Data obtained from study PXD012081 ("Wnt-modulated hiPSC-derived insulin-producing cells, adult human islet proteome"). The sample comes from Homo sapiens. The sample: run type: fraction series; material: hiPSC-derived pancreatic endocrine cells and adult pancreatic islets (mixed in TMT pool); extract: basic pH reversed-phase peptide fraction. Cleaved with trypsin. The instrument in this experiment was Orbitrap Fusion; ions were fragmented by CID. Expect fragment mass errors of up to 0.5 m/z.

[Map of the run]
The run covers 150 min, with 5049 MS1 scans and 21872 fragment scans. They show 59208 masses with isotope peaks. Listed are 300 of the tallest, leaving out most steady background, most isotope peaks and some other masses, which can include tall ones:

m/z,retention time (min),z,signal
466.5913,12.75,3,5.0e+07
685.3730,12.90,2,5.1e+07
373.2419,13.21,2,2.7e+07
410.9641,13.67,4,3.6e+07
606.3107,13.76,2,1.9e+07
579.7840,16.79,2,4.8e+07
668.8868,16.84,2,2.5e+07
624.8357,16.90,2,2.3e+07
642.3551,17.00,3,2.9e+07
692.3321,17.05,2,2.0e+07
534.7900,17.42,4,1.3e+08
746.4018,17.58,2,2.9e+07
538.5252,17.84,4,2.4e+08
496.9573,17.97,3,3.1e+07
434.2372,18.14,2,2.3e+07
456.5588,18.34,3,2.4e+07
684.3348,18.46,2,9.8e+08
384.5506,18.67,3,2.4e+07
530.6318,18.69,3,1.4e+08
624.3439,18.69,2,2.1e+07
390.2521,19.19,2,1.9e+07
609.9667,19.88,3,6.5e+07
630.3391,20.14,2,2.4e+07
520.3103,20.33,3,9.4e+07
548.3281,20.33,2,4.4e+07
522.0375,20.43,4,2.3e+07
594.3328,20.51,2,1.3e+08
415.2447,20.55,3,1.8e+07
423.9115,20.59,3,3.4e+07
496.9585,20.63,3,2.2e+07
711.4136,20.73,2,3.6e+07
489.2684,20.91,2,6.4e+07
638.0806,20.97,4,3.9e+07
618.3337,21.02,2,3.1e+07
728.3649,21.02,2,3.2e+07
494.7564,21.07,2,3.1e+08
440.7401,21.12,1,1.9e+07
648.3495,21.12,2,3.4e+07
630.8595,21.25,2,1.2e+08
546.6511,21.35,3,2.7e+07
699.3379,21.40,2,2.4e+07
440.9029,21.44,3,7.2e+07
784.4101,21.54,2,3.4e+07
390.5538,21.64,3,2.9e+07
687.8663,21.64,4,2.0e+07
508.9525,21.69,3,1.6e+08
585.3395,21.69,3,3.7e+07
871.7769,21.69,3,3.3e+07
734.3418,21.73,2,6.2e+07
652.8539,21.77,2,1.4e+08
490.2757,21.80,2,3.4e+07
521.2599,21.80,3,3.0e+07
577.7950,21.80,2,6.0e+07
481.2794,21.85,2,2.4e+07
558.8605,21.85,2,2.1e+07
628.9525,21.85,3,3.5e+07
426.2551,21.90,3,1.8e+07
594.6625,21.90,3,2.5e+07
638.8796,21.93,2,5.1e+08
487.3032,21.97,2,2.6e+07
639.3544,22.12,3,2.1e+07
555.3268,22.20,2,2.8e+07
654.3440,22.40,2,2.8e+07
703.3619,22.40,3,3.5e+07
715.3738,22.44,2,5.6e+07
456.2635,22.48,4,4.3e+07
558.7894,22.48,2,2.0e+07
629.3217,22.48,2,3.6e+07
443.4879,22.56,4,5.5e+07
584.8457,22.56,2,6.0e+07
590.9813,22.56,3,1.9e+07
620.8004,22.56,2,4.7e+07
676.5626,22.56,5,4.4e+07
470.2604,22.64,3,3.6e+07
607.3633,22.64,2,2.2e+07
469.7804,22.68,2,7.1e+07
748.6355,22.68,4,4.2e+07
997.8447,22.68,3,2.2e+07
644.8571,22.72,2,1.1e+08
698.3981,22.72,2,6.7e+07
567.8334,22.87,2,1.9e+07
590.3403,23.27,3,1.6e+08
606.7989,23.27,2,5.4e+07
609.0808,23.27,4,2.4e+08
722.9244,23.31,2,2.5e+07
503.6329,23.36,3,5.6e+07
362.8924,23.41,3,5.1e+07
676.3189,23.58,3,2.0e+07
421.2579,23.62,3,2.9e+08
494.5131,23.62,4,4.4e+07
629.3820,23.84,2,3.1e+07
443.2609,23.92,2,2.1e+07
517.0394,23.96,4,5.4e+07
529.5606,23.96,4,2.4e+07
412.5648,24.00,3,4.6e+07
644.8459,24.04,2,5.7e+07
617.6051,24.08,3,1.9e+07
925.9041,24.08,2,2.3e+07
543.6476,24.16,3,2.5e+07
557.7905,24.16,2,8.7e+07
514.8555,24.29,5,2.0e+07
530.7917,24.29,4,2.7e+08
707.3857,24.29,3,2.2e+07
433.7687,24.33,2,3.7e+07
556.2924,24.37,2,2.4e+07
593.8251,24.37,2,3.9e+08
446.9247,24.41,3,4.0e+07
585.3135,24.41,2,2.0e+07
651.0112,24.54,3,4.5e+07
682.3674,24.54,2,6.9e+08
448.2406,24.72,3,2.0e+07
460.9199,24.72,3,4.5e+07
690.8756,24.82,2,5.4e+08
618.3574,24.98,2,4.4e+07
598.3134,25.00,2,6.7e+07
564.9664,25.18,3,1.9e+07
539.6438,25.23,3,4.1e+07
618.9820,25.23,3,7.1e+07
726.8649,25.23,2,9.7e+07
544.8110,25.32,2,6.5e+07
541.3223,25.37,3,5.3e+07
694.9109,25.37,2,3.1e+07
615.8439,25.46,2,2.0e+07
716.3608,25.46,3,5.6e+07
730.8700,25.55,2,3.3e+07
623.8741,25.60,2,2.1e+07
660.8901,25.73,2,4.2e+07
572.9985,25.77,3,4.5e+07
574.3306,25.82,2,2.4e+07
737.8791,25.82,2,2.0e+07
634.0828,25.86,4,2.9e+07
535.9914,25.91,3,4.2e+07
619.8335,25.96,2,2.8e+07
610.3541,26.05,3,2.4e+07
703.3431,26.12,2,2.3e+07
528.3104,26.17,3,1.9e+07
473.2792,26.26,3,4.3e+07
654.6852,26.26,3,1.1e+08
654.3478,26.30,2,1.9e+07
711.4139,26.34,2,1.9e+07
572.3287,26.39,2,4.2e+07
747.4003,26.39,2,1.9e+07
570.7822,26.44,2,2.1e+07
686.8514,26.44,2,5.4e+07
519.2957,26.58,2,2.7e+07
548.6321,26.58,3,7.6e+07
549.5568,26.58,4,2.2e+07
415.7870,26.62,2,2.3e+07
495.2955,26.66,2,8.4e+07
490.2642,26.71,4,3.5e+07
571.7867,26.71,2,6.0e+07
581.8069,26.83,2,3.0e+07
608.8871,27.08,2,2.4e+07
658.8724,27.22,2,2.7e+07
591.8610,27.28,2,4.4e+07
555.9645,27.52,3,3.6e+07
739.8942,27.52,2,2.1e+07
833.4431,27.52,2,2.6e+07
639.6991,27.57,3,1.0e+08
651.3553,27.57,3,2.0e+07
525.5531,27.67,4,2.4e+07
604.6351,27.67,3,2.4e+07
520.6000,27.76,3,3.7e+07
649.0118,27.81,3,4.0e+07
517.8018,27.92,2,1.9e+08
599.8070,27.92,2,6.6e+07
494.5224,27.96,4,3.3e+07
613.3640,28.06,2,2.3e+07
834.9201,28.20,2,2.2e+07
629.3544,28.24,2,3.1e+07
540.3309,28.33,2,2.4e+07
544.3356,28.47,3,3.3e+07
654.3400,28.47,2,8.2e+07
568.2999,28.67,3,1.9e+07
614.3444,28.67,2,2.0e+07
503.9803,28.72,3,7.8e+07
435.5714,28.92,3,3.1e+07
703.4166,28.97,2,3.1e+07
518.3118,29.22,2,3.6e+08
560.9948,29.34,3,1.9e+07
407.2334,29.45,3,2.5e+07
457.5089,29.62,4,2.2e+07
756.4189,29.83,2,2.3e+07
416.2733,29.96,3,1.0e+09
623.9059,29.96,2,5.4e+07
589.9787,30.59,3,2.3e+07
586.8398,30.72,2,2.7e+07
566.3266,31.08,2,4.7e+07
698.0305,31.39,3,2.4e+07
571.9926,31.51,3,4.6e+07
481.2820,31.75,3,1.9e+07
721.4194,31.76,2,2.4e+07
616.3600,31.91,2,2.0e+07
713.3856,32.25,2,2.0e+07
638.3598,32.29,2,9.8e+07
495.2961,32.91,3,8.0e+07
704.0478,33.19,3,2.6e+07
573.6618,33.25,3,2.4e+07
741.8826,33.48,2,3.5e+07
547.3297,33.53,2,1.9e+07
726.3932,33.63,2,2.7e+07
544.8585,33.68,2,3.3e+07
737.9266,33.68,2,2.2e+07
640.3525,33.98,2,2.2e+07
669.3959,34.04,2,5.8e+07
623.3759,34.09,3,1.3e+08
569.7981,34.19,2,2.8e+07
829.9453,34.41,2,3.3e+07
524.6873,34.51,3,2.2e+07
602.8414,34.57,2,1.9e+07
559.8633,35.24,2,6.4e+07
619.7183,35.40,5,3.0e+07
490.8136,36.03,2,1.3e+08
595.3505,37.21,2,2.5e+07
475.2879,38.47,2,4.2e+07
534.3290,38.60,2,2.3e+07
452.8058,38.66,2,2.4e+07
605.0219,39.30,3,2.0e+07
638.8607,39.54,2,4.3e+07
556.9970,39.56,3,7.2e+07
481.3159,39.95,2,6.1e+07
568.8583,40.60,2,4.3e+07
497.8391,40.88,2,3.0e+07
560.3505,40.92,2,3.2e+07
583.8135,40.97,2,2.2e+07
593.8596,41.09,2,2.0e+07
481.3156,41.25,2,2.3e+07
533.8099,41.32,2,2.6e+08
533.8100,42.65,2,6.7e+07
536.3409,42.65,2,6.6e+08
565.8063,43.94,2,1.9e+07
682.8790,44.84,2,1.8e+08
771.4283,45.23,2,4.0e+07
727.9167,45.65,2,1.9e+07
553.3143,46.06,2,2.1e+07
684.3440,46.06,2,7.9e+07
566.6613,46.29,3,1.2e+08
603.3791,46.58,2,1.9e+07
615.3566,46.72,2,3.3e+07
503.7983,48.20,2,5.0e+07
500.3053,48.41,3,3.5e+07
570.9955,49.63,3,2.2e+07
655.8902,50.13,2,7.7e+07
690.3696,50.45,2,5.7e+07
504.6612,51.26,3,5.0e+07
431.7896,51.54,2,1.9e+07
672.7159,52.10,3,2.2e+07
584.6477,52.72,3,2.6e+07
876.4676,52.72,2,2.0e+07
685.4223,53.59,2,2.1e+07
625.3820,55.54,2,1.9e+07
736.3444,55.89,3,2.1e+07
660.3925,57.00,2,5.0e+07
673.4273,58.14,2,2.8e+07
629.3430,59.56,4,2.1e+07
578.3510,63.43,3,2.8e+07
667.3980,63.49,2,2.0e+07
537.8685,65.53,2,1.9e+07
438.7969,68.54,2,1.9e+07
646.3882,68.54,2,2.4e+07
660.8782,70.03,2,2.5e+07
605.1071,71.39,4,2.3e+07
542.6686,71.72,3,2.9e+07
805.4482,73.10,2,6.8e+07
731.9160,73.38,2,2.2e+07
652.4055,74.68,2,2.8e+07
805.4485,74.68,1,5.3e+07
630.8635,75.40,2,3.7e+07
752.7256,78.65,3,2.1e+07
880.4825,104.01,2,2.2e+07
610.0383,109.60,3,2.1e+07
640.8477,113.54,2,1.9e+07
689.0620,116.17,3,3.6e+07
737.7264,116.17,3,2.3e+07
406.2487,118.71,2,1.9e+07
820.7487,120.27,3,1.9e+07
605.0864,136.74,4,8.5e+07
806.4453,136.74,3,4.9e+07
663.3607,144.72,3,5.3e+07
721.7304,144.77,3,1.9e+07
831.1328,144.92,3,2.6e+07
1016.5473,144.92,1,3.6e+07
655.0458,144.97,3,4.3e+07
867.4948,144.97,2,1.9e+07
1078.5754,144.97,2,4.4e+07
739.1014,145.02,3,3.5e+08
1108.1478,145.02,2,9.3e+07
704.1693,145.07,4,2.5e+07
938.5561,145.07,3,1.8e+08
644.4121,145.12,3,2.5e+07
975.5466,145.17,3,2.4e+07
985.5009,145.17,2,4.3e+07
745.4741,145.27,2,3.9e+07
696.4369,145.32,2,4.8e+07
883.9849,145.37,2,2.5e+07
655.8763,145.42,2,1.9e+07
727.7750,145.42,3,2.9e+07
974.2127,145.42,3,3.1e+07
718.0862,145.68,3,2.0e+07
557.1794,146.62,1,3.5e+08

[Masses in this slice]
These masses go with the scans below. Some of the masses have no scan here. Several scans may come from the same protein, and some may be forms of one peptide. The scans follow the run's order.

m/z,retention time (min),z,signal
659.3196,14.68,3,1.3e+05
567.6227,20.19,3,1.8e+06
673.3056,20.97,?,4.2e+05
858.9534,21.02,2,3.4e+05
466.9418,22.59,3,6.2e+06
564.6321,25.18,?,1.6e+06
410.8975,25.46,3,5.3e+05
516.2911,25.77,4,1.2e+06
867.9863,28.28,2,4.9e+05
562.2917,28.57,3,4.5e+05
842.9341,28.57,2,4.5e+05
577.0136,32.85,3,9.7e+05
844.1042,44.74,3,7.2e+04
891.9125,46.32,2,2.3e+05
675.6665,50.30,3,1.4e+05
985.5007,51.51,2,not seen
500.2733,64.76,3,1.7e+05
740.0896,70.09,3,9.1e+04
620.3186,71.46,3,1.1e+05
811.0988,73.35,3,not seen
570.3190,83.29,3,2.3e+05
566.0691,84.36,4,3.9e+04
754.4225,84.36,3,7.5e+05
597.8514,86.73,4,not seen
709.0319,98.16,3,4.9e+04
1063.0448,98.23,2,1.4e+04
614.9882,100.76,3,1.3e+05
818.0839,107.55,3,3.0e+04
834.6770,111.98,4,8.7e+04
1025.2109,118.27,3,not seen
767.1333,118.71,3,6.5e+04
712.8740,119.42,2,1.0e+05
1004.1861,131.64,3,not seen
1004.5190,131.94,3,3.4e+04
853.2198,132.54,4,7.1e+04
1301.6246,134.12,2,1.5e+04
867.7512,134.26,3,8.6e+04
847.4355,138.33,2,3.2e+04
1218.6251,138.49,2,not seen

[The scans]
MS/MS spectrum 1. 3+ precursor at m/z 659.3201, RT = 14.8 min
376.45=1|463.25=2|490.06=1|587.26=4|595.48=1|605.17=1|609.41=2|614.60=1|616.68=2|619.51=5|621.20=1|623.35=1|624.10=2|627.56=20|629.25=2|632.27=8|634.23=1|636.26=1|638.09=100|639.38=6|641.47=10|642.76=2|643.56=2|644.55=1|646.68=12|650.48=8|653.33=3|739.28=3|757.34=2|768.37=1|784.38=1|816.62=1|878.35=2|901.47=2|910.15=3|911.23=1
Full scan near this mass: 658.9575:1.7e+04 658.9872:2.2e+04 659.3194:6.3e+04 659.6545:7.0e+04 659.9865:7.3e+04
Suggested sequence: [TMT6plex]-DK[TMT6plex]M[Oxidation]EGSDFESSGGR
Probability correct: 98%
Fragment assignments: 739.28 -> y7, 638.09 -> y12++, 619.51 -> b7++, 757.34 -> b9++, 653.33 -> precursor-H2O+++

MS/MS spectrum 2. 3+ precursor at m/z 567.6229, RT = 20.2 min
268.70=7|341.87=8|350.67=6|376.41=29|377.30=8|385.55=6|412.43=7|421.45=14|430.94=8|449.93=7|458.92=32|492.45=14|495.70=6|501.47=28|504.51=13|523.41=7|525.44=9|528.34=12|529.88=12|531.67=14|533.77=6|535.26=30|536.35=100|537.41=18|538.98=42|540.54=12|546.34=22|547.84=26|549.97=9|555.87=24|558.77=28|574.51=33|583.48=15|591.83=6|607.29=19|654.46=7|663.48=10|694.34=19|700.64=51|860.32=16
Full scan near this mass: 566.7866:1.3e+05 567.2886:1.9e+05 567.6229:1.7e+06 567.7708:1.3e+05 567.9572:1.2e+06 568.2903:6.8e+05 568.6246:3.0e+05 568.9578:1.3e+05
Suggested sequence: [TMT6plex]-VAQTAC[Carbamidomethyl]M[Oxidation]SAC[Carbamidomethyl]K[TMT6plex]
Probability correct: 99%
Fragment assignments: 376.41 -> y1, 536.35 -> y2, 268.70 -> y2++, 607.29 -> y3, 694.34 -> y4, 421.45 -> y5++, 501.47 -> y6++, 528.34 -> b3, 700.64 -> b5, 350.67 -> b5++, 860.32 -> b6, 430.94 -> b6++, 504.51 -> b7++, 547.84 -> b8++, 583.48 -> b9++, 663.48 -> b10++, 412.43 -> y5-H2O++, 492.45 -> y6-H2O++, 341.87 -> b5-H2O++, 538.98 -> b8-H2O++, 574.51 -> b9-H2O++, 654.46 -> b10-H2O++, 377.30 -> y1 isotope, 537.41 -> y2 isotope

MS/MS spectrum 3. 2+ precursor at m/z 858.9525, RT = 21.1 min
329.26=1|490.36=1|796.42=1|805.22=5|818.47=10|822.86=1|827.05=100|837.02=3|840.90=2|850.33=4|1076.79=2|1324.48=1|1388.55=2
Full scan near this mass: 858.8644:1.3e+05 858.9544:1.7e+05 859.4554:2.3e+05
Suggested sequence: [TMT6plex]-VTSTNNM[Oxidation]AYNK[TMT6plex]
Probability correct: 60%
Fragment assignments: 490.36 -> y2, 329.26 -> b1, 818.47 -> a6

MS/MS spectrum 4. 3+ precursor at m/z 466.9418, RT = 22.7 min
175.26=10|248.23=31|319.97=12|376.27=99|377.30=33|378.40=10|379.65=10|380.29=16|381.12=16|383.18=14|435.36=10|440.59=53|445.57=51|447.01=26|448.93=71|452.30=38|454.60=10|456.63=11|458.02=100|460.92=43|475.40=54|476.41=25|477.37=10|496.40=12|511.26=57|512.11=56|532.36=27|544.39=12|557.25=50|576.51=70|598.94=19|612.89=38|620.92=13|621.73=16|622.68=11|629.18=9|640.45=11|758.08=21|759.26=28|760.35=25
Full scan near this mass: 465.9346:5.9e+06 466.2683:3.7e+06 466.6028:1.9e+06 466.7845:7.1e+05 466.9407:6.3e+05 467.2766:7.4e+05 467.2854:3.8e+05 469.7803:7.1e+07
Suggested sequence: none found

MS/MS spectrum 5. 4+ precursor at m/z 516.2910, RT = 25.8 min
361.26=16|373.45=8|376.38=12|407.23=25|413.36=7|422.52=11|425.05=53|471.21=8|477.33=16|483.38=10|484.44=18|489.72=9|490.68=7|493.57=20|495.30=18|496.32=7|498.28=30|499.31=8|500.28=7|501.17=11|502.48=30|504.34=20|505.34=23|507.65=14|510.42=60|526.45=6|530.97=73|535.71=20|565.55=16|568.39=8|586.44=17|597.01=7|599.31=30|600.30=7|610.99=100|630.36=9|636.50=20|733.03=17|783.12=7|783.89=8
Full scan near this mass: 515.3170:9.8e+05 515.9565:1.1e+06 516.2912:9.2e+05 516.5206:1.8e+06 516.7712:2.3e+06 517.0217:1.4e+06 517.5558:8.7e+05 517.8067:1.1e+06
Suggested sequence: no confident match

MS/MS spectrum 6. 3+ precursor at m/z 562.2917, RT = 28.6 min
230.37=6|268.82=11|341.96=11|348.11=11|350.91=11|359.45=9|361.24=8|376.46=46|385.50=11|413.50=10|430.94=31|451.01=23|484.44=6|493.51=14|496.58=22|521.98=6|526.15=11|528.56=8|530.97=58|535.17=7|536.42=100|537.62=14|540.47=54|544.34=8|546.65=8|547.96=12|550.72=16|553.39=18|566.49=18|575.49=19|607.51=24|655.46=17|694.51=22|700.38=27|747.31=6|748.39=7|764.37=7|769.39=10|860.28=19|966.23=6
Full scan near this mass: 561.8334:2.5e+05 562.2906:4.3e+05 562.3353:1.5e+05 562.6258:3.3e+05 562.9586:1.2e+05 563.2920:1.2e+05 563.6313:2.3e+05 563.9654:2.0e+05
Relative to scan 2, this peptide measures about 15.99 Da lighter. Recurring here: that scan's b5, b5++, b6++, y1, y2, y2++, y3 and y4. Moved by the same mass, divided by the ion's charge: that scan's b7++ to 496.58, b9++ to 575.49, b10++ to 655.46, y5++ to 413.50, y6++ to 493.51.
Suggested sequence: [TMT6plex]-VAQTAC[Carbamidomethyl]MSAC[Carbamidomethyl]K[TMT6plex]
Probability correct: 99%
Fragment assignments: 376.46 -> y1, 536.42 -> y2, 268.82 -> y2++, 607.51 -> y3, 694.51 -> y4, 348.11 -> y4++, 413.50 -> y5++, 493.51 -> y6++, 528.56 -> b3, 700.38 -> b5, 350.91 -> b5++, 430.94 -> b6++, 496.58 -> b7++, 575.49 -> b9++, 655.46 -> b10++, 359.45 -> y1-NH3, 484.44 -> y6-H2O++, 341.96 -> b5-H2O++, 530.97 -> b8-H2O++, 566.49 -> b9-H2O++, 537.62 -> y2 isotope

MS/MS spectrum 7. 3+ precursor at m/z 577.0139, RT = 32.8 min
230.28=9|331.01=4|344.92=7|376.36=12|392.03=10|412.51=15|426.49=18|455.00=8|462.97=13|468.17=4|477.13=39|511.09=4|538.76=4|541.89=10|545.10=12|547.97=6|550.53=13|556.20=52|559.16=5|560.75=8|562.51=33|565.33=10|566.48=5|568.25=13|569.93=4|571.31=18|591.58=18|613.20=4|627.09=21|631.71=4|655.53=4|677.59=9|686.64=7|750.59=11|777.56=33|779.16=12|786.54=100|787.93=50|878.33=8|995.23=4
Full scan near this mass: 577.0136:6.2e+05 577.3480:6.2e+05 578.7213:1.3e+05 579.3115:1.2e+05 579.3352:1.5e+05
Suggested sequence: [TMT6plex]-K[TMT6plex]TYTWNTK[TMT6plex]
Probability correct: 99%
Fragment assignments: 376.36 -> y1, 591.58 -> y3, 777.56 -> y4, 878.33 -> y5, 344.92 -> b2++, 426.49 -> b3++, 477.13 -> b4++, 569.93 -> b5++, 627.09 -> b6++, 677.59 -> b7++, 571.31 -> precursor-H2O+++

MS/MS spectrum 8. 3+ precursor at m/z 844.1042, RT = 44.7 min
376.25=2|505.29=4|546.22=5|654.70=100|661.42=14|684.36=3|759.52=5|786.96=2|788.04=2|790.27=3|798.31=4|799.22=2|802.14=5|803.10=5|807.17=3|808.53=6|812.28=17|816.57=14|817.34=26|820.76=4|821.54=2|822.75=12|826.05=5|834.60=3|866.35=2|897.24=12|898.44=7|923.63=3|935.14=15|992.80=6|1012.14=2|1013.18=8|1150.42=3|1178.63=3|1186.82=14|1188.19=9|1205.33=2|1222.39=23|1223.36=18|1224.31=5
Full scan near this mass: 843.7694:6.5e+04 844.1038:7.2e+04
Suggested sequence: no confident match

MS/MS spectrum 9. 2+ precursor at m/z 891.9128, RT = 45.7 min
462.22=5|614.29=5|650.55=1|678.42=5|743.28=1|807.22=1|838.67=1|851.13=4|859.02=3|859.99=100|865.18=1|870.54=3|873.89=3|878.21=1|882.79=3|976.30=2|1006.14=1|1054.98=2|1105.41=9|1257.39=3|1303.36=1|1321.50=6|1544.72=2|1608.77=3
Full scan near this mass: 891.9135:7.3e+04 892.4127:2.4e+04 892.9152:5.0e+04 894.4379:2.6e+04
Suggested sequence: [TMT6plex]-WM[Oxidation]DEAQSLDTADR
Probability correct: 99%
Fragment assignments: 462.22 -> y4, 976.30 -> y9, 1105.41 -> y10, 678.42 -> b3, 807.22 -> b4, 878.21 -> b5, 1321.50 -> b9, 1608.77 -> b12, 859.99 -> b5-H2O, 882.79 -> precursor-H2O++

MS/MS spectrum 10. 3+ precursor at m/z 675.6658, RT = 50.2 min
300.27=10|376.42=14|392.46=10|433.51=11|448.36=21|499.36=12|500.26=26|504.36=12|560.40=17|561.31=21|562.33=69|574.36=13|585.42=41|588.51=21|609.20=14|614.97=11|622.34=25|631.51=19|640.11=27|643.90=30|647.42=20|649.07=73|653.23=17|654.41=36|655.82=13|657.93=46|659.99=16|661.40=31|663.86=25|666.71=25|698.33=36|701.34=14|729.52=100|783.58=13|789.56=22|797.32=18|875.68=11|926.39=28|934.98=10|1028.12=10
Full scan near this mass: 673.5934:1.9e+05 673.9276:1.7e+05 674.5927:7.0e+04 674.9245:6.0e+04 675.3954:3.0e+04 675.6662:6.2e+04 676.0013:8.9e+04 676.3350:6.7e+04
Suggested sequence: [TMT6plex]-GC[Carbamidomethyl]GPGAPSDAEVLHLC[Carbamidomethyl]R
Probability correct: 99%
Fragment assignments: 585.42 -> y4, 698.33 -> y5, 797.32 -> y6, 926.39 -> y7, 499.36 -> y8++, 649.07 -> y11++, 504.36 -> b3, 729.52 -> b6, 614.97 -> b11++, 789.56 -> b14++, 701.34 -> a6, 448.36 -> y3 or b8-H2O++

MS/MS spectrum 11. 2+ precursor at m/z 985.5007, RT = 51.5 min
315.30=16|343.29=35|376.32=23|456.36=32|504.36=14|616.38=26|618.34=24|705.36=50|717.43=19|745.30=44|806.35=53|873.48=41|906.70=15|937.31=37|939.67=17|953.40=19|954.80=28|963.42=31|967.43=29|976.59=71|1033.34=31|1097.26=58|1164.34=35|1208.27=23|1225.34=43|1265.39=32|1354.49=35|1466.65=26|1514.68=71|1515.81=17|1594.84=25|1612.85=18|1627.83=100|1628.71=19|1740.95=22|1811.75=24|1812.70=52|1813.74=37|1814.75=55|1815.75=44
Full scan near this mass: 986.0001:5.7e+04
Suggested sequence: [TMT6plex]-ILC[Carbamidomethyl]EQC[Carbamidomethyl]MTSNQK[TMT6plex]
Probability correct: 99%
Fragment assignments: 376.32 -> y1, 504.36 -> y2, 618.34 -> y3, 705.36 -> y4, 806.35 -> y5, 937.31 -> y6, 1097.26 -> y7, 1225.34 -> y8, 1354.49 -> y9, 1514.68 -> y10, 1627.83 -> y11, 343.29 -> b1, 456.36 -> b2, 616.38 -> b3, 745.30 -> b4, 873.48 -> b5, 1033.34 -> b6, 1164.34 -> b7, 1265.39 -> b8, 1466.65 -> b10, 1594.84 -> b11, 315.30 -> a1, 717.43 -> a4, 976.59 -> precursor-H2O++, 1515.81 -> y10 isotope, 1628.71 -> y11 isotope

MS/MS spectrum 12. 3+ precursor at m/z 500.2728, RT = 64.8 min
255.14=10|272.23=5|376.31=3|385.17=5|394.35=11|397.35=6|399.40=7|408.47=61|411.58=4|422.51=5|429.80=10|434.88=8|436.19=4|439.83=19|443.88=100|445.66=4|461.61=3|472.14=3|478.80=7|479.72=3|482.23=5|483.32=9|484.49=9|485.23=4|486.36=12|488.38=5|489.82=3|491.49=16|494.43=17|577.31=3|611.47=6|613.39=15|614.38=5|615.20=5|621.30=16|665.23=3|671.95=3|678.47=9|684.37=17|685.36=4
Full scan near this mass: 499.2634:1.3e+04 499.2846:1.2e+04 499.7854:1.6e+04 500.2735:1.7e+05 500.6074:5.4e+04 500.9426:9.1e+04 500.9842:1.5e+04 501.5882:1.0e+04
Suggested sequence: [TMT6plex]-LYN[Deamidated]GHALPMPR
Probability correct: 98%
Fragment assignments: 272.23 -> y2, 613.39 -> y5, 684.37 -> y6, 439.83 -> y8++, 621.30 -> b3, 678.47 -> b4, 408.47 -> b5++, 443.88 -> b6++, 255.14 -> y2-NH3, 483.32 -> y4-NH3, 491.49 -> b7-H2O++, 494.43 -> precursor-H2O+++, 685.36 -> y6 isotope

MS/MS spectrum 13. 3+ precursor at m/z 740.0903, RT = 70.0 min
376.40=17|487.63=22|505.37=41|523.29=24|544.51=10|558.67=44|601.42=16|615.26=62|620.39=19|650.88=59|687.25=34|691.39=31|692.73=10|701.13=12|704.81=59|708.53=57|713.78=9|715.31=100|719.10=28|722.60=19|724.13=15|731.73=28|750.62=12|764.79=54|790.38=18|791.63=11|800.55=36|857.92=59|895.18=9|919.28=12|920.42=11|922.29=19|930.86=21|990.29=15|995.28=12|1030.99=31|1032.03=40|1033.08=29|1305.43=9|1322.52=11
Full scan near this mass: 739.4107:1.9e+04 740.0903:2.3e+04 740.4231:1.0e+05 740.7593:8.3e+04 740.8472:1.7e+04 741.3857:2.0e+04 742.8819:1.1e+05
Suggested sequence: [TMT6plex]-EAGK[TMT6plex]EAALAEVADEK[TMT6plex]
Probability correct: 99%
Fragment assignments: 376.40 -> y1, 505.37 -> y2, 620.39 -> y3, 691.39 -> y4, 790.38 -> y5, 895.18 -> y13++, 930.86 -> y14++, 523.29 -> b6++, 558.67 -> b7++, 615.26 -> b8++, 650.88 -> b9++, 715.31 -> b10++, 764.79 -> b11++, 857.92 -> b13++

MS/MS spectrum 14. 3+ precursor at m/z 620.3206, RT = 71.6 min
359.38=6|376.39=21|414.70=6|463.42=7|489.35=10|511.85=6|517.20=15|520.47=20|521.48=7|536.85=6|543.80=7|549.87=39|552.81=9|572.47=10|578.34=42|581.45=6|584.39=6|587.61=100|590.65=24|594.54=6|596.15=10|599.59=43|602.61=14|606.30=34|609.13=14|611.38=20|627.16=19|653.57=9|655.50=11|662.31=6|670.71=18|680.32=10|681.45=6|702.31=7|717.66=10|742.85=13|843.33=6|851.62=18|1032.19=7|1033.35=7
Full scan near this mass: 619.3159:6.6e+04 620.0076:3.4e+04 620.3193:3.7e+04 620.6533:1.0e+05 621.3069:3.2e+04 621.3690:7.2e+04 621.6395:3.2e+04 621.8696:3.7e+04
Suggested sequence: [TMT6plex]-LM[Oxidation]QVGEEFC[Carbamidomethyl]GSK[TMT6plex]
Probability correct: 90%
Fragment assignments: 376.39 -> y1, 463.42 -> y2, 520.47 -> y3, 680.32 -> y4, 717.66 -> b4, 517.20 -> b7++, 590.65 -> b8++, 670.71 -> b9++, 581.45 -> b8-H2O++, 521.48 -> y3 isotope, 681.45 -> y4 isotope

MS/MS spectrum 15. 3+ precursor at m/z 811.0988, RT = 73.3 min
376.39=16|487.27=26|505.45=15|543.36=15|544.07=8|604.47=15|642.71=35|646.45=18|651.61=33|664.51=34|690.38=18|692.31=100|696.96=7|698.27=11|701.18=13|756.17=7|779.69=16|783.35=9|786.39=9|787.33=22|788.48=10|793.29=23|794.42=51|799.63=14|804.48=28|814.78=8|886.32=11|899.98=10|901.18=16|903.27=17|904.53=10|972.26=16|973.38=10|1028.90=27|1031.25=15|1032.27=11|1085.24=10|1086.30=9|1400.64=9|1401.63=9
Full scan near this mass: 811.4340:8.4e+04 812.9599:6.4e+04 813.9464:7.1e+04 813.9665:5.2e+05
Suggested sequence: [TMT6plex]-EQPPGYAIDTVQVNGQEK[TMT6plex]
Probability correct: 99%
Fragment assignments: 376.39 -> y1, 505.45 -> y2, 690.38 -> y4, 804.48 -> y5, 903.27 -> y6, 487.27 -> b2, 651.61 -> b10++, 1400.64 -> b11, 701.18 -> b11++, 814.78 -> b13++, 899.98 -> b15++, 786.39 -> y5-H2O, 787.33 -> y5-NH3, 642.71 -> b10-H2O++, 692.31 -> b11-H2O++, 756.17 -> b12-H2O++, 788.48 -> y5-NH3 isotope, 1401.63 -> b11 isotope

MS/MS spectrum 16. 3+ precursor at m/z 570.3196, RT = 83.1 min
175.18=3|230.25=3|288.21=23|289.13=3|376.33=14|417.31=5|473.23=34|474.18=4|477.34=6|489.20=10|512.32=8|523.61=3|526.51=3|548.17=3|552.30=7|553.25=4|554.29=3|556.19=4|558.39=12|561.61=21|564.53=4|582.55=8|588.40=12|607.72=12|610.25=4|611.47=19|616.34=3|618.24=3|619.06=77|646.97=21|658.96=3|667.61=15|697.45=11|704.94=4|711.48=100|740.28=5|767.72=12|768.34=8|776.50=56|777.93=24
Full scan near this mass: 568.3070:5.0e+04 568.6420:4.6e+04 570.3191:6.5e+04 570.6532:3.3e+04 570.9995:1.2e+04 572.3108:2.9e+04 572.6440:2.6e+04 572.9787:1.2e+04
Suggested sequence: [TMT6plex]-AGDWFK[TMT6plex]EELR
Probability correct: 99%
Fragment assignments: 175.18 -> y1, 288.21 -> y2, 417.31 -> y3, 619.06 -> y7++, 704.94 -> y9++, 473.23 -> b3, 582.55 -> b6++, 646.97 -> b7++, 711.48 -> b8++, 767.72 -> b9++, 667.61 -> y8-H2O++, 564.53 -> precursor-H2O+++, 474.18 -> b3 isotope

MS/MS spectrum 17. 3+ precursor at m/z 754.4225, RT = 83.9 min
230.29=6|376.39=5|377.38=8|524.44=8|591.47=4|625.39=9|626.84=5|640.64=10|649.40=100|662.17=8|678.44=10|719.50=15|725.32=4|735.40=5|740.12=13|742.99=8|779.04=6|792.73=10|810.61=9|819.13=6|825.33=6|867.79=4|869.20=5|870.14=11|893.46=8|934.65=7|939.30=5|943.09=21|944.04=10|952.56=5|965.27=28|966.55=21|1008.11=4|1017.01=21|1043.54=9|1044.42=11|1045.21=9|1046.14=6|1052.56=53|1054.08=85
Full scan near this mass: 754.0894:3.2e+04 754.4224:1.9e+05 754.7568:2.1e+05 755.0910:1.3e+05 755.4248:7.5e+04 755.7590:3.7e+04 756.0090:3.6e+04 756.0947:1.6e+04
Suggested sequence: [TMT6plex]-FFTQPDK[TMT6plex]NFSNTK[TMT6plex]
Probability correct: 99%
Fragment assignments: 376.39 -> y1, 591.47 -> y3, 678.44 -> y4, 825.33 -> y5, 819.13 -> y10++, 943.09 -> y12++, 377.38 -> b1, 524.44 -> b2, 625.39 -> b3, 662.17 -> b7++, 792.73 -> b9++, 893.46 -> b11++, 735.40 -> b4-H2O

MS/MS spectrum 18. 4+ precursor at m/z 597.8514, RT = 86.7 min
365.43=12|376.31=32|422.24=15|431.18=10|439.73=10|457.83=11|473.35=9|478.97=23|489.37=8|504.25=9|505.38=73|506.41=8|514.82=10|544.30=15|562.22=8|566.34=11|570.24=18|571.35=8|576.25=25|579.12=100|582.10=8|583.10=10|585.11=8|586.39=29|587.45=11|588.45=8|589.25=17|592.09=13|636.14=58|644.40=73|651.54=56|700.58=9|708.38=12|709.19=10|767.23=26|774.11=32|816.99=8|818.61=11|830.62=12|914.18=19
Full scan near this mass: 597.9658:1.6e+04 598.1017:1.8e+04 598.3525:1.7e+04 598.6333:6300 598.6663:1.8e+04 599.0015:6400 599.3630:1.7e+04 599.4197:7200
Suggested sequence: [TMT6plex]-AQHYINMPVQFK[TMT6plex]PK[TMT6plex]
Probability correct: 99%
Fragment assignments: 376.31 -> y1, 473.35 -> y2, 489.37 -> y4++, 651.54 -> y7++, 774.11 -> y9++, 566.34 -> b3, 365.43 -> b4++, 478.97 -> b6++, 544.30 -> b7++, 830.62 -> y3 or y10++

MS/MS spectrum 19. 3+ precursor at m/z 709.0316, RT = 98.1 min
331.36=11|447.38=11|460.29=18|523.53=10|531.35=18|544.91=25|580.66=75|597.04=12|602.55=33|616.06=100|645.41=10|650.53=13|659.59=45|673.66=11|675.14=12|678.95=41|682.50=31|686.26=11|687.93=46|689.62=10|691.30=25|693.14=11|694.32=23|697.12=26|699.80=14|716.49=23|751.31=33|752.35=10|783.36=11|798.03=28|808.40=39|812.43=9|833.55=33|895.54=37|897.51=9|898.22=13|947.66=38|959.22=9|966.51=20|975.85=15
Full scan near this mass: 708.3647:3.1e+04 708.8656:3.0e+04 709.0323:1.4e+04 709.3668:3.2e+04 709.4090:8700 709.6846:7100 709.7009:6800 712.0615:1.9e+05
Suggested sequence: [TMT6plex]-TGLTPLM[Oxidation]EAASGGYAEVGR
Probability correct: 99%
Fragment assignments: 460.29 -> y4, 531.35 -> y5, 694.32 -> y6, 751.31 -> y7, 808.40 -> y8, 895.54 -> y9, 966.51 -> y10, 602.55 -> b4, 812.43 -> b6, 580.66 -> b9++, 616.06 -> b10++, 659.59 -> b11++, 687.93 -> b12++, 716.49 -> b13++, 798.03 -> b14++, 833.55 -> b15++, 947.66 -> b17++, 650.53 -> b11-H2O++, 678.95 -> b12-H2O++, 331.36 -> b1 or y3, 898.22 -> y18++ or b16++, 752.35 -> y7 isotope

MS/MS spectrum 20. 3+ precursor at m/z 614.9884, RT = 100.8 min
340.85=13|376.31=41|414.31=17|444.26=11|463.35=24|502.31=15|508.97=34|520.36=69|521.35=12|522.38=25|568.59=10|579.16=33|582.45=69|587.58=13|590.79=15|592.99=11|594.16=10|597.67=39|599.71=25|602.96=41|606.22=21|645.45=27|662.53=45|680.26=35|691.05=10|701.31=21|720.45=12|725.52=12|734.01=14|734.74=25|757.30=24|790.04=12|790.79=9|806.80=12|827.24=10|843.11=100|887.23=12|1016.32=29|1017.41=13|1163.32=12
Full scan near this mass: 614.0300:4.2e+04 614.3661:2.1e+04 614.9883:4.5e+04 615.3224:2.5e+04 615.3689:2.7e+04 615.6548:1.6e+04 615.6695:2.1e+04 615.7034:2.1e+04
Compared with scan 14, the neutral mass is about 16.00 Da lighter. The peaks in common include scan 14's y1, y2, y3 and y4. Shifted by that mass, divided by the ion's charge: scan 14's b4 to 701.31, b7++ to 508.97, b8++ to 582.45, b9++ to 662.53.
Suggested sequence: [TMT6plex]-LMQVGEEFC[Carbamidomethyl]GSK[TMT6plex]
Probability correct: 99%
Fragment assignments: 376.31 -> y1, 463.35 -> y2, 520.36 -> y3, 680.26 -> y4, 340.85 -> y4++, 827.24 -> y5, 414.31 -> y5++, 701.31 -> b4, 444.26 -> b6++, 1016.32 -> b7, 508.97 -> b7++, 582.45 -> b8++, 662.53 -> b9++, 691.05 -> b10++, 734.74 -> b11++, 502.31 -> y3-H2O, 725.52 -> b11-H2O++, 521.35 -> y3 isotope, 1017.41 -> b7 isotope

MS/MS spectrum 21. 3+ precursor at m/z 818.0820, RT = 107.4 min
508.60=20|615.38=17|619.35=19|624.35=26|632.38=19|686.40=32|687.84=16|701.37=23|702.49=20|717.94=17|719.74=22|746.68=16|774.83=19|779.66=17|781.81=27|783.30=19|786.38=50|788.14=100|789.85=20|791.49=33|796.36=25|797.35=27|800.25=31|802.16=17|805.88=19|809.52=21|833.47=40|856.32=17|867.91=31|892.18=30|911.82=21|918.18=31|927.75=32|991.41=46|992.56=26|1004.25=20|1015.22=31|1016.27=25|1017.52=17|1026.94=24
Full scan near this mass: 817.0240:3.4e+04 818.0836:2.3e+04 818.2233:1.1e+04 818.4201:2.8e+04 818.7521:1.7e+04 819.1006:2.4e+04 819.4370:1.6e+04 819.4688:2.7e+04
Suggested sequence: [TMT6plex]-AGEQAQPPGDQEPEAVLAM[Oxidation]LR
Probability correct: 90%
Fragment assignments: 619.35 -> y5, 918.18 -> y8, 1015.22 -> y9, 615.38 -> b4, 686.40 -> b5, 867.91 -> b15++, 701.37 -> y6-NH3, 796.36 -> b6-H2O, 797.35 -> b6-NH3, 991.41 -> b8-NH3, 992.56 -> b8-NH3 isotope, 1016.27 -> y9 isotope

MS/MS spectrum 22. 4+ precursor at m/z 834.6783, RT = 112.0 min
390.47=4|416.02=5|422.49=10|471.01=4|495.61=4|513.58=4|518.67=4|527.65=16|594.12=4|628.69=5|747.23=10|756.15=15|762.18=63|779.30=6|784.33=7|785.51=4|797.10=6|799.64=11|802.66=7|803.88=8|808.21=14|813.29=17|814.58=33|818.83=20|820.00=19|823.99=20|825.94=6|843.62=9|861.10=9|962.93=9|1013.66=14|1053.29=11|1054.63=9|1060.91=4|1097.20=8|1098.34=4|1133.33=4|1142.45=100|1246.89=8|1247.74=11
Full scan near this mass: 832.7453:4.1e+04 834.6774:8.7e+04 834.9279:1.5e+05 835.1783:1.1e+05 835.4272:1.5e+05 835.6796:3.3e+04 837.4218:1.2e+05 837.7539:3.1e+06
Suggested sequence: [TMT6plex]-EM[Oxidation]LHSPLPC[Carbamidomethyl]TGGK[TMT6plex]PSGDTPDVFISYR
Probability correct: 90%
Fragment assignments: 784.33 -> y6, 1097.20 -> y9, 962.93 -> y16++, 1013.66 -> y17++, 1142.45 -> y19++, 762.18 -> y19+++, 799.64 -> y20+++, 1246.89 -> y21++, 756.15 -> b4, 422.49 -> b5++, 1053.29 -> b7, 527.65 -> b7++, 747.23 -> b17+++, 813.29 -> b19+++, 1054.63 -> b25+++, 785.51 -> y6 isotope, 1098.34 -> y9 isotope

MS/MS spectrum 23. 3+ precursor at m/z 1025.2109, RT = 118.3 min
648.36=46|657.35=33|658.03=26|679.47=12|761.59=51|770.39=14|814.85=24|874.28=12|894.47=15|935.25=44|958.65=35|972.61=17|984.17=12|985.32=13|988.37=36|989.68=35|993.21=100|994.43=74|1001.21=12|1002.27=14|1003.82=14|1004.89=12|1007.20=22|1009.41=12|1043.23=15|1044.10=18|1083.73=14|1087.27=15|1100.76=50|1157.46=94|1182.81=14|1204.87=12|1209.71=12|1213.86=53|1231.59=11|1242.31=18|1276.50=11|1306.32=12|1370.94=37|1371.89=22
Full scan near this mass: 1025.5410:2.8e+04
Suggested sequence: [TMT6plex]-ISGVALHDQGQYEC[Carbamidomethyl]QAVNIIGSQK[TMT6plex]
Probability correct: 99%
Fragment assignments: 648.36 -> y4, 761.59 -> y5, 874.28 -> y6, 988.37 -> y7, 657.35 -> b5, 770.39 -> b6, 814.85 -> b13++, 894.47 -> b14++, 958.65 -> b15++, 1100.76 -> b18++, 1157.46 -> b19++, 1213.86 -> b20++, 1242.31 -> b21++

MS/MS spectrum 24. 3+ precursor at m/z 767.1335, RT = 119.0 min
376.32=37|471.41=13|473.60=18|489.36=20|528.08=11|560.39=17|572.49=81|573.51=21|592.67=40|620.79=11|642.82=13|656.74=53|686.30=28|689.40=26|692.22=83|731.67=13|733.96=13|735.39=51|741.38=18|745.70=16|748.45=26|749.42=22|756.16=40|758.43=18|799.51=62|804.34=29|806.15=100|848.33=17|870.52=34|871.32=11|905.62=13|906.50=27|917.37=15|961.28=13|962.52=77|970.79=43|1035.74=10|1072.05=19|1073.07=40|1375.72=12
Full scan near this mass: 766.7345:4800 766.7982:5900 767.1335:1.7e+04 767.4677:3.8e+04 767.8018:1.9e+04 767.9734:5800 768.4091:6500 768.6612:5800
Suggested sequence: [TMT6plex]-SGK[TMT6plex]PILEGAALDEALK[TMT6plex]
Probability correct: 99%
Fragment assignments: 376.32 -> y1, 489.36 -> y2, 560.39 -> y3, 689.40 -> y4, 804.34 -> y5, 917.37 -> y6, 642.82 -> y14+++, 731.67 -> b3, 528.08 -> b6++, 592.67 -> b7++, 620.79 -> b8++, 656.74 -> b9++, 692.22 -> b10++, 748.45 -> b11++, 806.15 -> b12++, 870.52 -> b13++, 906.50 -> b14++, 962.52 -> b15++, 471.41 -> b5++ or y2-H2O

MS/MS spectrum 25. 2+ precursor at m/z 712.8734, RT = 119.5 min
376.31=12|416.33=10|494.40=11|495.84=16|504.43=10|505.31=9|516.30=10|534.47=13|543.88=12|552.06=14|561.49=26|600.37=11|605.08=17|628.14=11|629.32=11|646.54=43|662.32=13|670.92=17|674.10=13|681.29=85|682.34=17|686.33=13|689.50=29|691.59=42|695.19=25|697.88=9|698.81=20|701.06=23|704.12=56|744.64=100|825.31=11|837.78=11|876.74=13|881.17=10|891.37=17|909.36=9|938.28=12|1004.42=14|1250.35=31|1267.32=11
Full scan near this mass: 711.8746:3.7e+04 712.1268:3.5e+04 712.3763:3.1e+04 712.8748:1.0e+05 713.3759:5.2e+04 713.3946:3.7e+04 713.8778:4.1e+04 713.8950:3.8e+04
Suggested sequence: [TMT6plex]-TNAIDFLMDR
Probability correct: 99%
Fragment assignments: 681.29 -> y5, 909.36 -> y7, 516.30 -> b3, 629.32 -> b4, 744.64 -> b5, 891.37 -> b6, 1004.42 -> b7, 1250.35 -> b9, 704.12 -> precursor-H2O++, 682.34 -> y5 isotope

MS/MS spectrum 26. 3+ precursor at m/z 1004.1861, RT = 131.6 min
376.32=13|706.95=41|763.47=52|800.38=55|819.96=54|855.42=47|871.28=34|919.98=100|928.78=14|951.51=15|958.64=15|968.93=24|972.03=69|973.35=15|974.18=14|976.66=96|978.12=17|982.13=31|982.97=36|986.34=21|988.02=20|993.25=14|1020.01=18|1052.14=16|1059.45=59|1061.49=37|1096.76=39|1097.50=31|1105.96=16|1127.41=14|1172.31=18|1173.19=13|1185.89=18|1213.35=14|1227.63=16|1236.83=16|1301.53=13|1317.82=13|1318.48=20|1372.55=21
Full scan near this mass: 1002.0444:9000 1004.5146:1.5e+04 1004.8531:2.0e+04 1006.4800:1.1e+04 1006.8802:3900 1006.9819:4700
Suggested sequence: [TMT6plex]-SIVQGC[Carbamidomethyl]HNSAELIAEISTAC[Carbamidomethyl]TYK[TMT6plex]
Probability correct: 99%
Fragment assignments: 376.32 -> y1, 800.38 -> y4, 871.28 -> y5, 1059.45 -> y7, 1172.31 -> y8, 1301.53 -> y9, 1372.55 -> y10, 706.95 -> b11++, 763.47 -> b12++, 819.96 -> b13++, 855.42 -> b14++, 919.98 -> b15++, 976.66 -> b16++, 1020.01 -> b17++, 1105.96 -> b19++, 1185.89 -> b20++, 1236.83 -> b21++, 1318.48 -> b22++, 993.25 -> b7-H2O, 1061.49 -> b18-H2O++, 1227.63 -> b21-H2O++, 1173.19 -> y8 isotope

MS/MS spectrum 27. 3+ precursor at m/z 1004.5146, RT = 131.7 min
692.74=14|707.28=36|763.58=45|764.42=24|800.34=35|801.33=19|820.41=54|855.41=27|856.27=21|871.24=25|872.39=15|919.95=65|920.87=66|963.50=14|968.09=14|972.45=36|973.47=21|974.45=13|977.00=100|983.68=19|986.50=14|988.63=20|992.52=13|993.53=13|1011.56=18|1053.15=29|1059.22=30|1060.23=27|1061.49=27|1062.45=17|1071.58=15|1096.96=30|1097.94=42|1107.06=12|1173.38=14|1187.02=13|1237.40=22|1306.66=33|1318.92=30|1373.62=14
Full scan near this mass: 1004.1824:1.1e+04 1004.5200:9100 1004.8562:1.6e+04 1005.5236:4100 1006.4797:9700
Suggested sequence: [TMT6plex]-SIVQGC[Carbamidomethyl]HN[Deamidated]SAELIAEISTAC[Carbamidomethyl]TYK[TMT6plex]
Probability correct: 45%
Fragment assignments: 800.34 -> y4, 871.24 -> y5, 972.45 -> y6, 1059.22 -> y7, 707.28 -> b11++, 763.58 -> b12++, 820.41 -> b13++, 920.87 -> b15++, 977.00 -> b16++, 1187.02 -> b20++, 1237.40 -> b21++, 1318.92 -> b22++, 968.09 -> b16-H2O++, 1011.56 -> b7 or b17-H2O++, 801.33 -> y4 isotope, 872.39 -> y5 isotope, 973.47 -> y6 isotope

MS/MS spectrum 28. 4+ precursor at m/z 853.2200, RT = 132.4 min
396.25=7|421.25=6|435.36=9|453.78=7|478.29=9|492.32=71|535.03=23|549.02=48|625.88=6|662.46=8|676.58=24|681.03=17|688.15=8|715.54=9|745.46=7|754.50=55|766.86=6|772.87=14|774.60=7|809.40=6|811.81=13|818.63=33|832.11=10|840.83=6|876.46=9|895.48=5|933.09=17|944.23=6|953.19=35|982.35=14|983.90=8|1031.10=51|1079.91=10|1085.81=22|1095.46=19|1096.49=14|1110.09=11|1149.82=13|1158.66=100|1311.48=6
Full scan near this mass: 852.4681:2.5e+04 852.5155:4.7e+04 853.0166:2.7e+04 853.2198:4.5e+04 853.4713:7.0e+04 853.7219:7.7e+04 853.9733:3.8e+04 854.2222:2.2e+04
Suggested sequence: [TMT6plex]-K[TMT6plex]APLNIPGTPVLEDFPQNDDEK[TMT6plex]ER
Probability correct: 90%
Fragment assignments: 811.81 -> y11++, 492.32 -> b5++, 895.48 -> b13++, 982.35 -> y14++ or b5

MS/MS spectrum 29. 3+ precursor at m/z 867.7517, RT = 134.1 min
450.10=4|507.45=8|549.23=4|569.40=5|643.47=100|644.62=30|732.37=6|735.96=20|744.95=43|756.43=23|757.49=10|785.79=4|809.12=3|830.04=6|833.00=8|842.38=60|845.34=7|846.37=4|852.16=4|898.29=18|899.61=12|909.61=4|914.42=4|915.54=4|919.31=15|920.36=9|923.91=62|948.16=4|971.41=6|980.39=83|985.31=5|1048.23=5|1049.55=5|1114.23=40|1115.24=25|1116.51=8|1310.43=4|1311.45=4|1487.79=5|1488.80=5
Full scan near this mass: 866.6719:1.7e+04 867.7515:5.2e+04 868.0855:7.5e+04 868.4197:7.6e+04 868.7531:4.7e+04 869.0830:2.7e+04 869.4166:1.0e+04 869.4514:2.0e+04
Suggested sequence: [TMT6plex]-YNPMYSEPVDQEYLPEELR
Probability correct: 99%
Fragment assignments: 643.47 -> y5, 756.43 -> y6, 919.31 -> y7, 1487.79 -> y12, 809.12 -> y13++, 852.16 -> y14++, 898.29 -> b5, 985.31 -> b6, 1114.23 -> b7, 1310.43 -> b9, 842.38 -> b12++, 923.91 -> b13++, 980.39 -> b14++, 833.00 -> b12-H2O++, 914.42 -> b13-H2O++, 644.62 -> y5 isotope, 757.49 -> y6 isotope, 920.36 -> y7 isotope, 1115.24 -> b7 isotope, 1311.45 -> b9 isotope, 1488.80 -> y12 isotope

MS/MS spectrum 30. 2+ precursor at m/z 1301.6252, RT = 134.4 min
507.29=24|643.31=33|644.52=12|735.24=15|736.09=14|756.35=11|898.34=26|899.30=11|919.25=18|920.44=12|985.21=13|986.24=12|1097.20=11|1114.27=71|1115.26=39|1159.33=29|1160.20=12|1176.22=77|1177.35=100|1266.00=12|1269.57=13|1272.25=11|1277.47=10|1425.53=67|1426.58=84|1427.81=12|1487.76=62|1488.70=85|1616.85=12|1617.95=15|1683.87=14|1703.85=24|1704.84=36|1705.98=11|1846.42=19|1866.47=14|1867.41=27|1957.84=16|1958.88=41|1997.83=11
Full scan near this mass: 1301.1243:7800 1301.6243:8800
Suggested sequence: [TMT6plex]-YNPMYSEPVDQEYLPEELR via the M+1 peak
Probability correct: 99%
Fragment assignments: 643.31 -> y5, 756.35 -> y6, 919.25 -> y7, 1176.22 -> y9, 1487.76 -> y12, 1616.85 -> y13, 1703.85 -> y14, 1997.83 -> y16, 507.29 -> b2, 735.24 -> b4, 898.34 -> b5, 985.21 -> b6, 1114.27 -> b7, 1425.53 -> b10, 1958.88 -> b14, 1159.33 -> y9-NH3, 1097.20 -> b7-NH3, 899.30 -> b5 isotope, 920.44 -> y7 isotope, 1115.26 -> b7 isotope, 1160.20 -> y9-NH3 isotope, 1617.95 -> y13 isotope

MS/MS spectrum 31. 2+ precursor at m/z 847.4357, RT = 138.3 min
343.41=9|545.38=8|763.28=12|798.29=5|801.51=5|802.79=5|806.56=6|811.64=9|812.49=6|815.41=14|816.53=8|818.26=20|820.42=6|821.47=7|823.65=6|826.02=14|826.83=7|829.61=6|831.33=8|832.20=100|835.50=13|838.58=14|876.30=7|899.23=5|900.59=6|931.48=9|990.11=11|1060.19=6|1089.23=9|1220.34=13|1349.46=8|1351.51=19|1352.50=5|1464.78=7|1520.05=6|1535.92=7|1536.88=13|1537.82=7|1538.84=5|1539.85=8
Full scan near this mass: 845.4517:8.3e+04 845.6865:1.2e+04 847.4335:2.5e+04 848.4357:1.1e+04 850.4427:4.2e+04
Suggested sequence: [TMT6plex]-LMC[Carbamidomethyl]EINVMEAVR
Probability correct: 99%
Fragment assignments: 818.26 -> y7, 931.48 -> y8, 1351.51 -> y11, 763.28 -> b4, 876.30 -> b5, 990.11 -> b6, 1089.23 -> b7, 1349.46 -> b9, 343.41 -> y6-H2O++ or b1, 1220.34 -> y10 or b8, 838.58 -> precursor-H2O++, 1352.50 -> y11 isotope

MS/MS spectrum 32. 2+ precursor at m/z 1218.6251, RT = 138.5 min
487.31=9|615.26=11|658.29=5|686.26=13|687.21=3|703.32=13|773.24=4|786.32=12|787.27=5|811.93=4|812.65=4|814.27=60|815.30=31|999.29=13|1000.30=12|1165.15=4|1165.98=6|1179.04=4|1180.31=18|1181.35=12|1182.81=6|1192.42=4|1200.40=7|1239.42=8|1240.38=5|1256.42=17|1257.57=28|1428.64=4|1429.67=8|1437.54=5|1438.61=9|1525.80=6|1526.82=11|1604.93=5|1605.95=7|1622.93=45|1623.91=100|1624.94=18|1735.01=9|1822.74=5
Relative to scan 21, this peptide measures about 15.99 Da lighter. Recurring here: that scan's b4 and b5. Moved by the same mass: that scan's y9 to 999.29.
Suggested sequence: [TMT6plex]-AGEQAQPPGDQEPEAVLAMLR
Probability correct: 99%
Fragment assignments: 773.24 -> y7, 999.29 -> y9, 1256.42 -> y11, 1428.64 -> y13, 1525.80 -> y14, 1622.93 -> y15, 811.93 -> y15++, 487.31 -> b3, 615.26 -> b4, 686.26 -> b5, 814.27 -> b6, 1180.31 -> b10, 1437.54 -> b12, 1735.01 -> b15, 1239.42 -> y11-NH3, 1604.93 -> y15-H2O, 658.29 -> a5, 786.32 -> a6, 687.21 -> b5 isotope, 815.30 -> b6 isotope, 1181.35 -> b10 isotope, 1240.38 -> y11-NH3 isotope

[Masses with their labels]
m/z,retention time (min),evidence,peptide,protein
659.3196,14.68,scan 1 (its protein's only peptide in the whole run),[TMT6plex]-DK[TMT6plex]M[Oxidation]EGSDFESSGGR,ING5 (rests on one peptide)
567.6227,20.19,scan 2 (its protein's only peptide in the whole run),[TMT6plex]-VAQTAC[Carbamidomethyl]M[Oxidation]SAC[Carbamidomethyl]K[TMT6plex],EXOC6B (rests on one peptide)
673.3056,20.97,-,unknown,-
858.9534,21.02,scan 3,[TMT6plex]-VTSTNNM[Oxidation]AYNK[TMT6plex] (uncertain),"PDLIM5, if the peptide is right"
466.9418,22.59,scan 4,unknown,-
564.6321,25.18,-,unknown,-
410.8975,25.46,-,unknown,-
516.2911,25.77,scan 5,unknown,-
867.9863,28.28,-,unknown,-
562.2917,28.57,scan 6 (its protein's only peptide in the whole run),[TMT6plex]-VAQTAC[Carbamidomethyl]MSAC[Carbamidomethyl]K[TMT6plex],EXOC6B (rests on one peptide)
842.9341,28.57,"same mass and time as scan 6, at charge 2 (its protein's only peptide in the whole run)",[TMT6plex]-VAQTAC[Carbamidomethyl]MSAC[Carbamidomethyl]K[TMT6plex],EXOC6B (rests on one peptide)
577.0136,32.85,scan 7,[TMT6plex]-K[TMT6plex]TYTWNTK[TMT6plex],PRPF40A
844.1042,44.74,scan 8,unknown,-
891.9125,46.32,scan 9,[TMT6plex]-WM[Oxidation]DEAQSLDTADR,NAA16
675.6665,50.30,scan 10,[TMT6plex]-GC[Carbamidomethyl]GPGAPSDAEVLHLC[Carbamidomethyl]R,PLCG1
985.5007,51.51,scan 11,[TMT6plex]-ILC[Carbamidomethyl]EQC[Carbamidomethyl]MTSNQK[TMT6plex],GATAD2B
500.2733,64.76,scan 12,[TMT6plex]-LYN[Deamidated]GHALPMPR,PXDN
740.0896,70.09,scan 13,[TMT6plex]-EAGK[TMT6plex]EAALAEVADEK[TMT6plex],NCAPH
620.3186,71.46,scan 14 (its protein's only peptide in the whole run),[TMT6plex]-LM[Oxidation]QVGEEFC[Carbamidomethyl]GSK[TMT6plex],VPS50 (rests on one peptide)
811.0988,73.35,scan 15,[TMT6plex]-EQPPGYAIDTVQVNGQEK[TMT6plex],RHOT2
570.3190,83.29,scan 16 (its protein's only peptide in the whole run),[TMT6plex]-AGDWFK[TMT6plex]EELR,WAPL (rests on one peptide)
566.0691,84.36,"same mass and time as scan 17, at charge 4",[TMT6plex]-FFTQPDK[TMT6plex]NFSNTK[TMT6plex],PDS5B
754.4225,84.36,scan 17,[TMT6plex]-FFTQPDK[TMT6plex]NFSNTK[TMT6plex],PDS5B
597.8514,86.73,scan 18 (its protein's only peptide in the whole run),[TMT6plex]-AQHYINMPVQFK[TMT6plex]PK[TMT6plex],CEP192 (rests on one peptide)
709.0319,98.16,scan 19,[TMT6plex]-TGLTPLM[Oxidation]EAASGGYAEVGR,ANKHD1 (or a close relative)
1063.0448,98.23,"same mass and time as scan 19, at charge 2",[TMT6plex]-TGLTPLM[Oxidation]EAASGGYAEVGR,ANKHD1 (or a close relative)
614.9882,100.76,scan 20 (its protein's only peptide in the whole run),[TMT6plex]-LMQVGEEFC[Carbamidomethyl]GSK[TMT6plex],VPS50 (rests on one peptide)
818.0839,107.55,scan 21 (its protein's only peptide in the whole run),[TMT6plex]-AGEQAQPPGDQEPEAVLAM[Oxidation]LR,BRAT1 (rests on one peptide)
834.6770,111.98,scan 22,[TMT6plex]-EM[Oxidation]LHSPLPC[Carbamidomethyl]TGGK[TMT6plex]PSGDTPDVFISYR,SARM1
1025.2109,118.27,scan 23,[TMT6plex]-ISGVALHDQGQYEC[Carbamidomethyl]QAVNIIGSQK[TMT6plex],PXDN
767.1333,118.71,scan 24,[TMT6plex]-SGK[TMT6plex]PILEGAALDEALK[TMT6plex],HAUS3
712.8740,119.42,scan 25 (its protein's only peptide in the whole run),[TMT6plex]-TNAIDFLMDR,UGGT2 (rests on one peptide)
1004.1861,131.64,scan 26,[TMT6plex]-SIVQGC[Carbamidomethyl]HNSAELIAEISTAC[Carbamidomethyl]TYK[TMT6plex],SNTB1
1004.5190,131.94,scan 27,[TMT6plex]-SIVQGC[Carbamidomethyl]HN[Deamidated]SAELIAEISTAC[Carbamidomethyl]TYK[TMT6plex] (only a guess),"SNTB1, if the peptide is right"
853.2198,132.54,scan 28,[TMT6plex]-K[TMT6plex]APLNIPGTPVLEDFPQNDDEK[TMT6plex]ER,NCAPH
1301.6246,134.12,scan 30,[TMT6plex]-YNPMYSEPVDQEYLPEELR via the M+1 peak,WRNIP1
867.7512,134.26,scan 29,[TMT6plex]-YNPMYSEPVDQEYLPEELR,WRNIP1
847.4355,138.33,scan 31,[TMT6plex]-LMC[Carbamidomethyl]EINVMEAVR,WDR46
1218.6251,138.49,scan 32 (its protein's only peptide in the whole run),[TMT6plex]-AGEQAQPPGDQEPEAVLAMLR,BRAT1 (rests on one peptide)

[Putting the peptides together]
- Scans 12 and 23: 2 peptides of Peroxidasin homolog (PXDN, Q92626). These scans cover residues 489-512 and 786-796 of its 1479 residues.
- Scans 13 and 28: 2 peptides of Condensin complex subunit 2 (NCAPH, Q15003). These scans cover residues 41-64 and 671-685 of its 741 residues.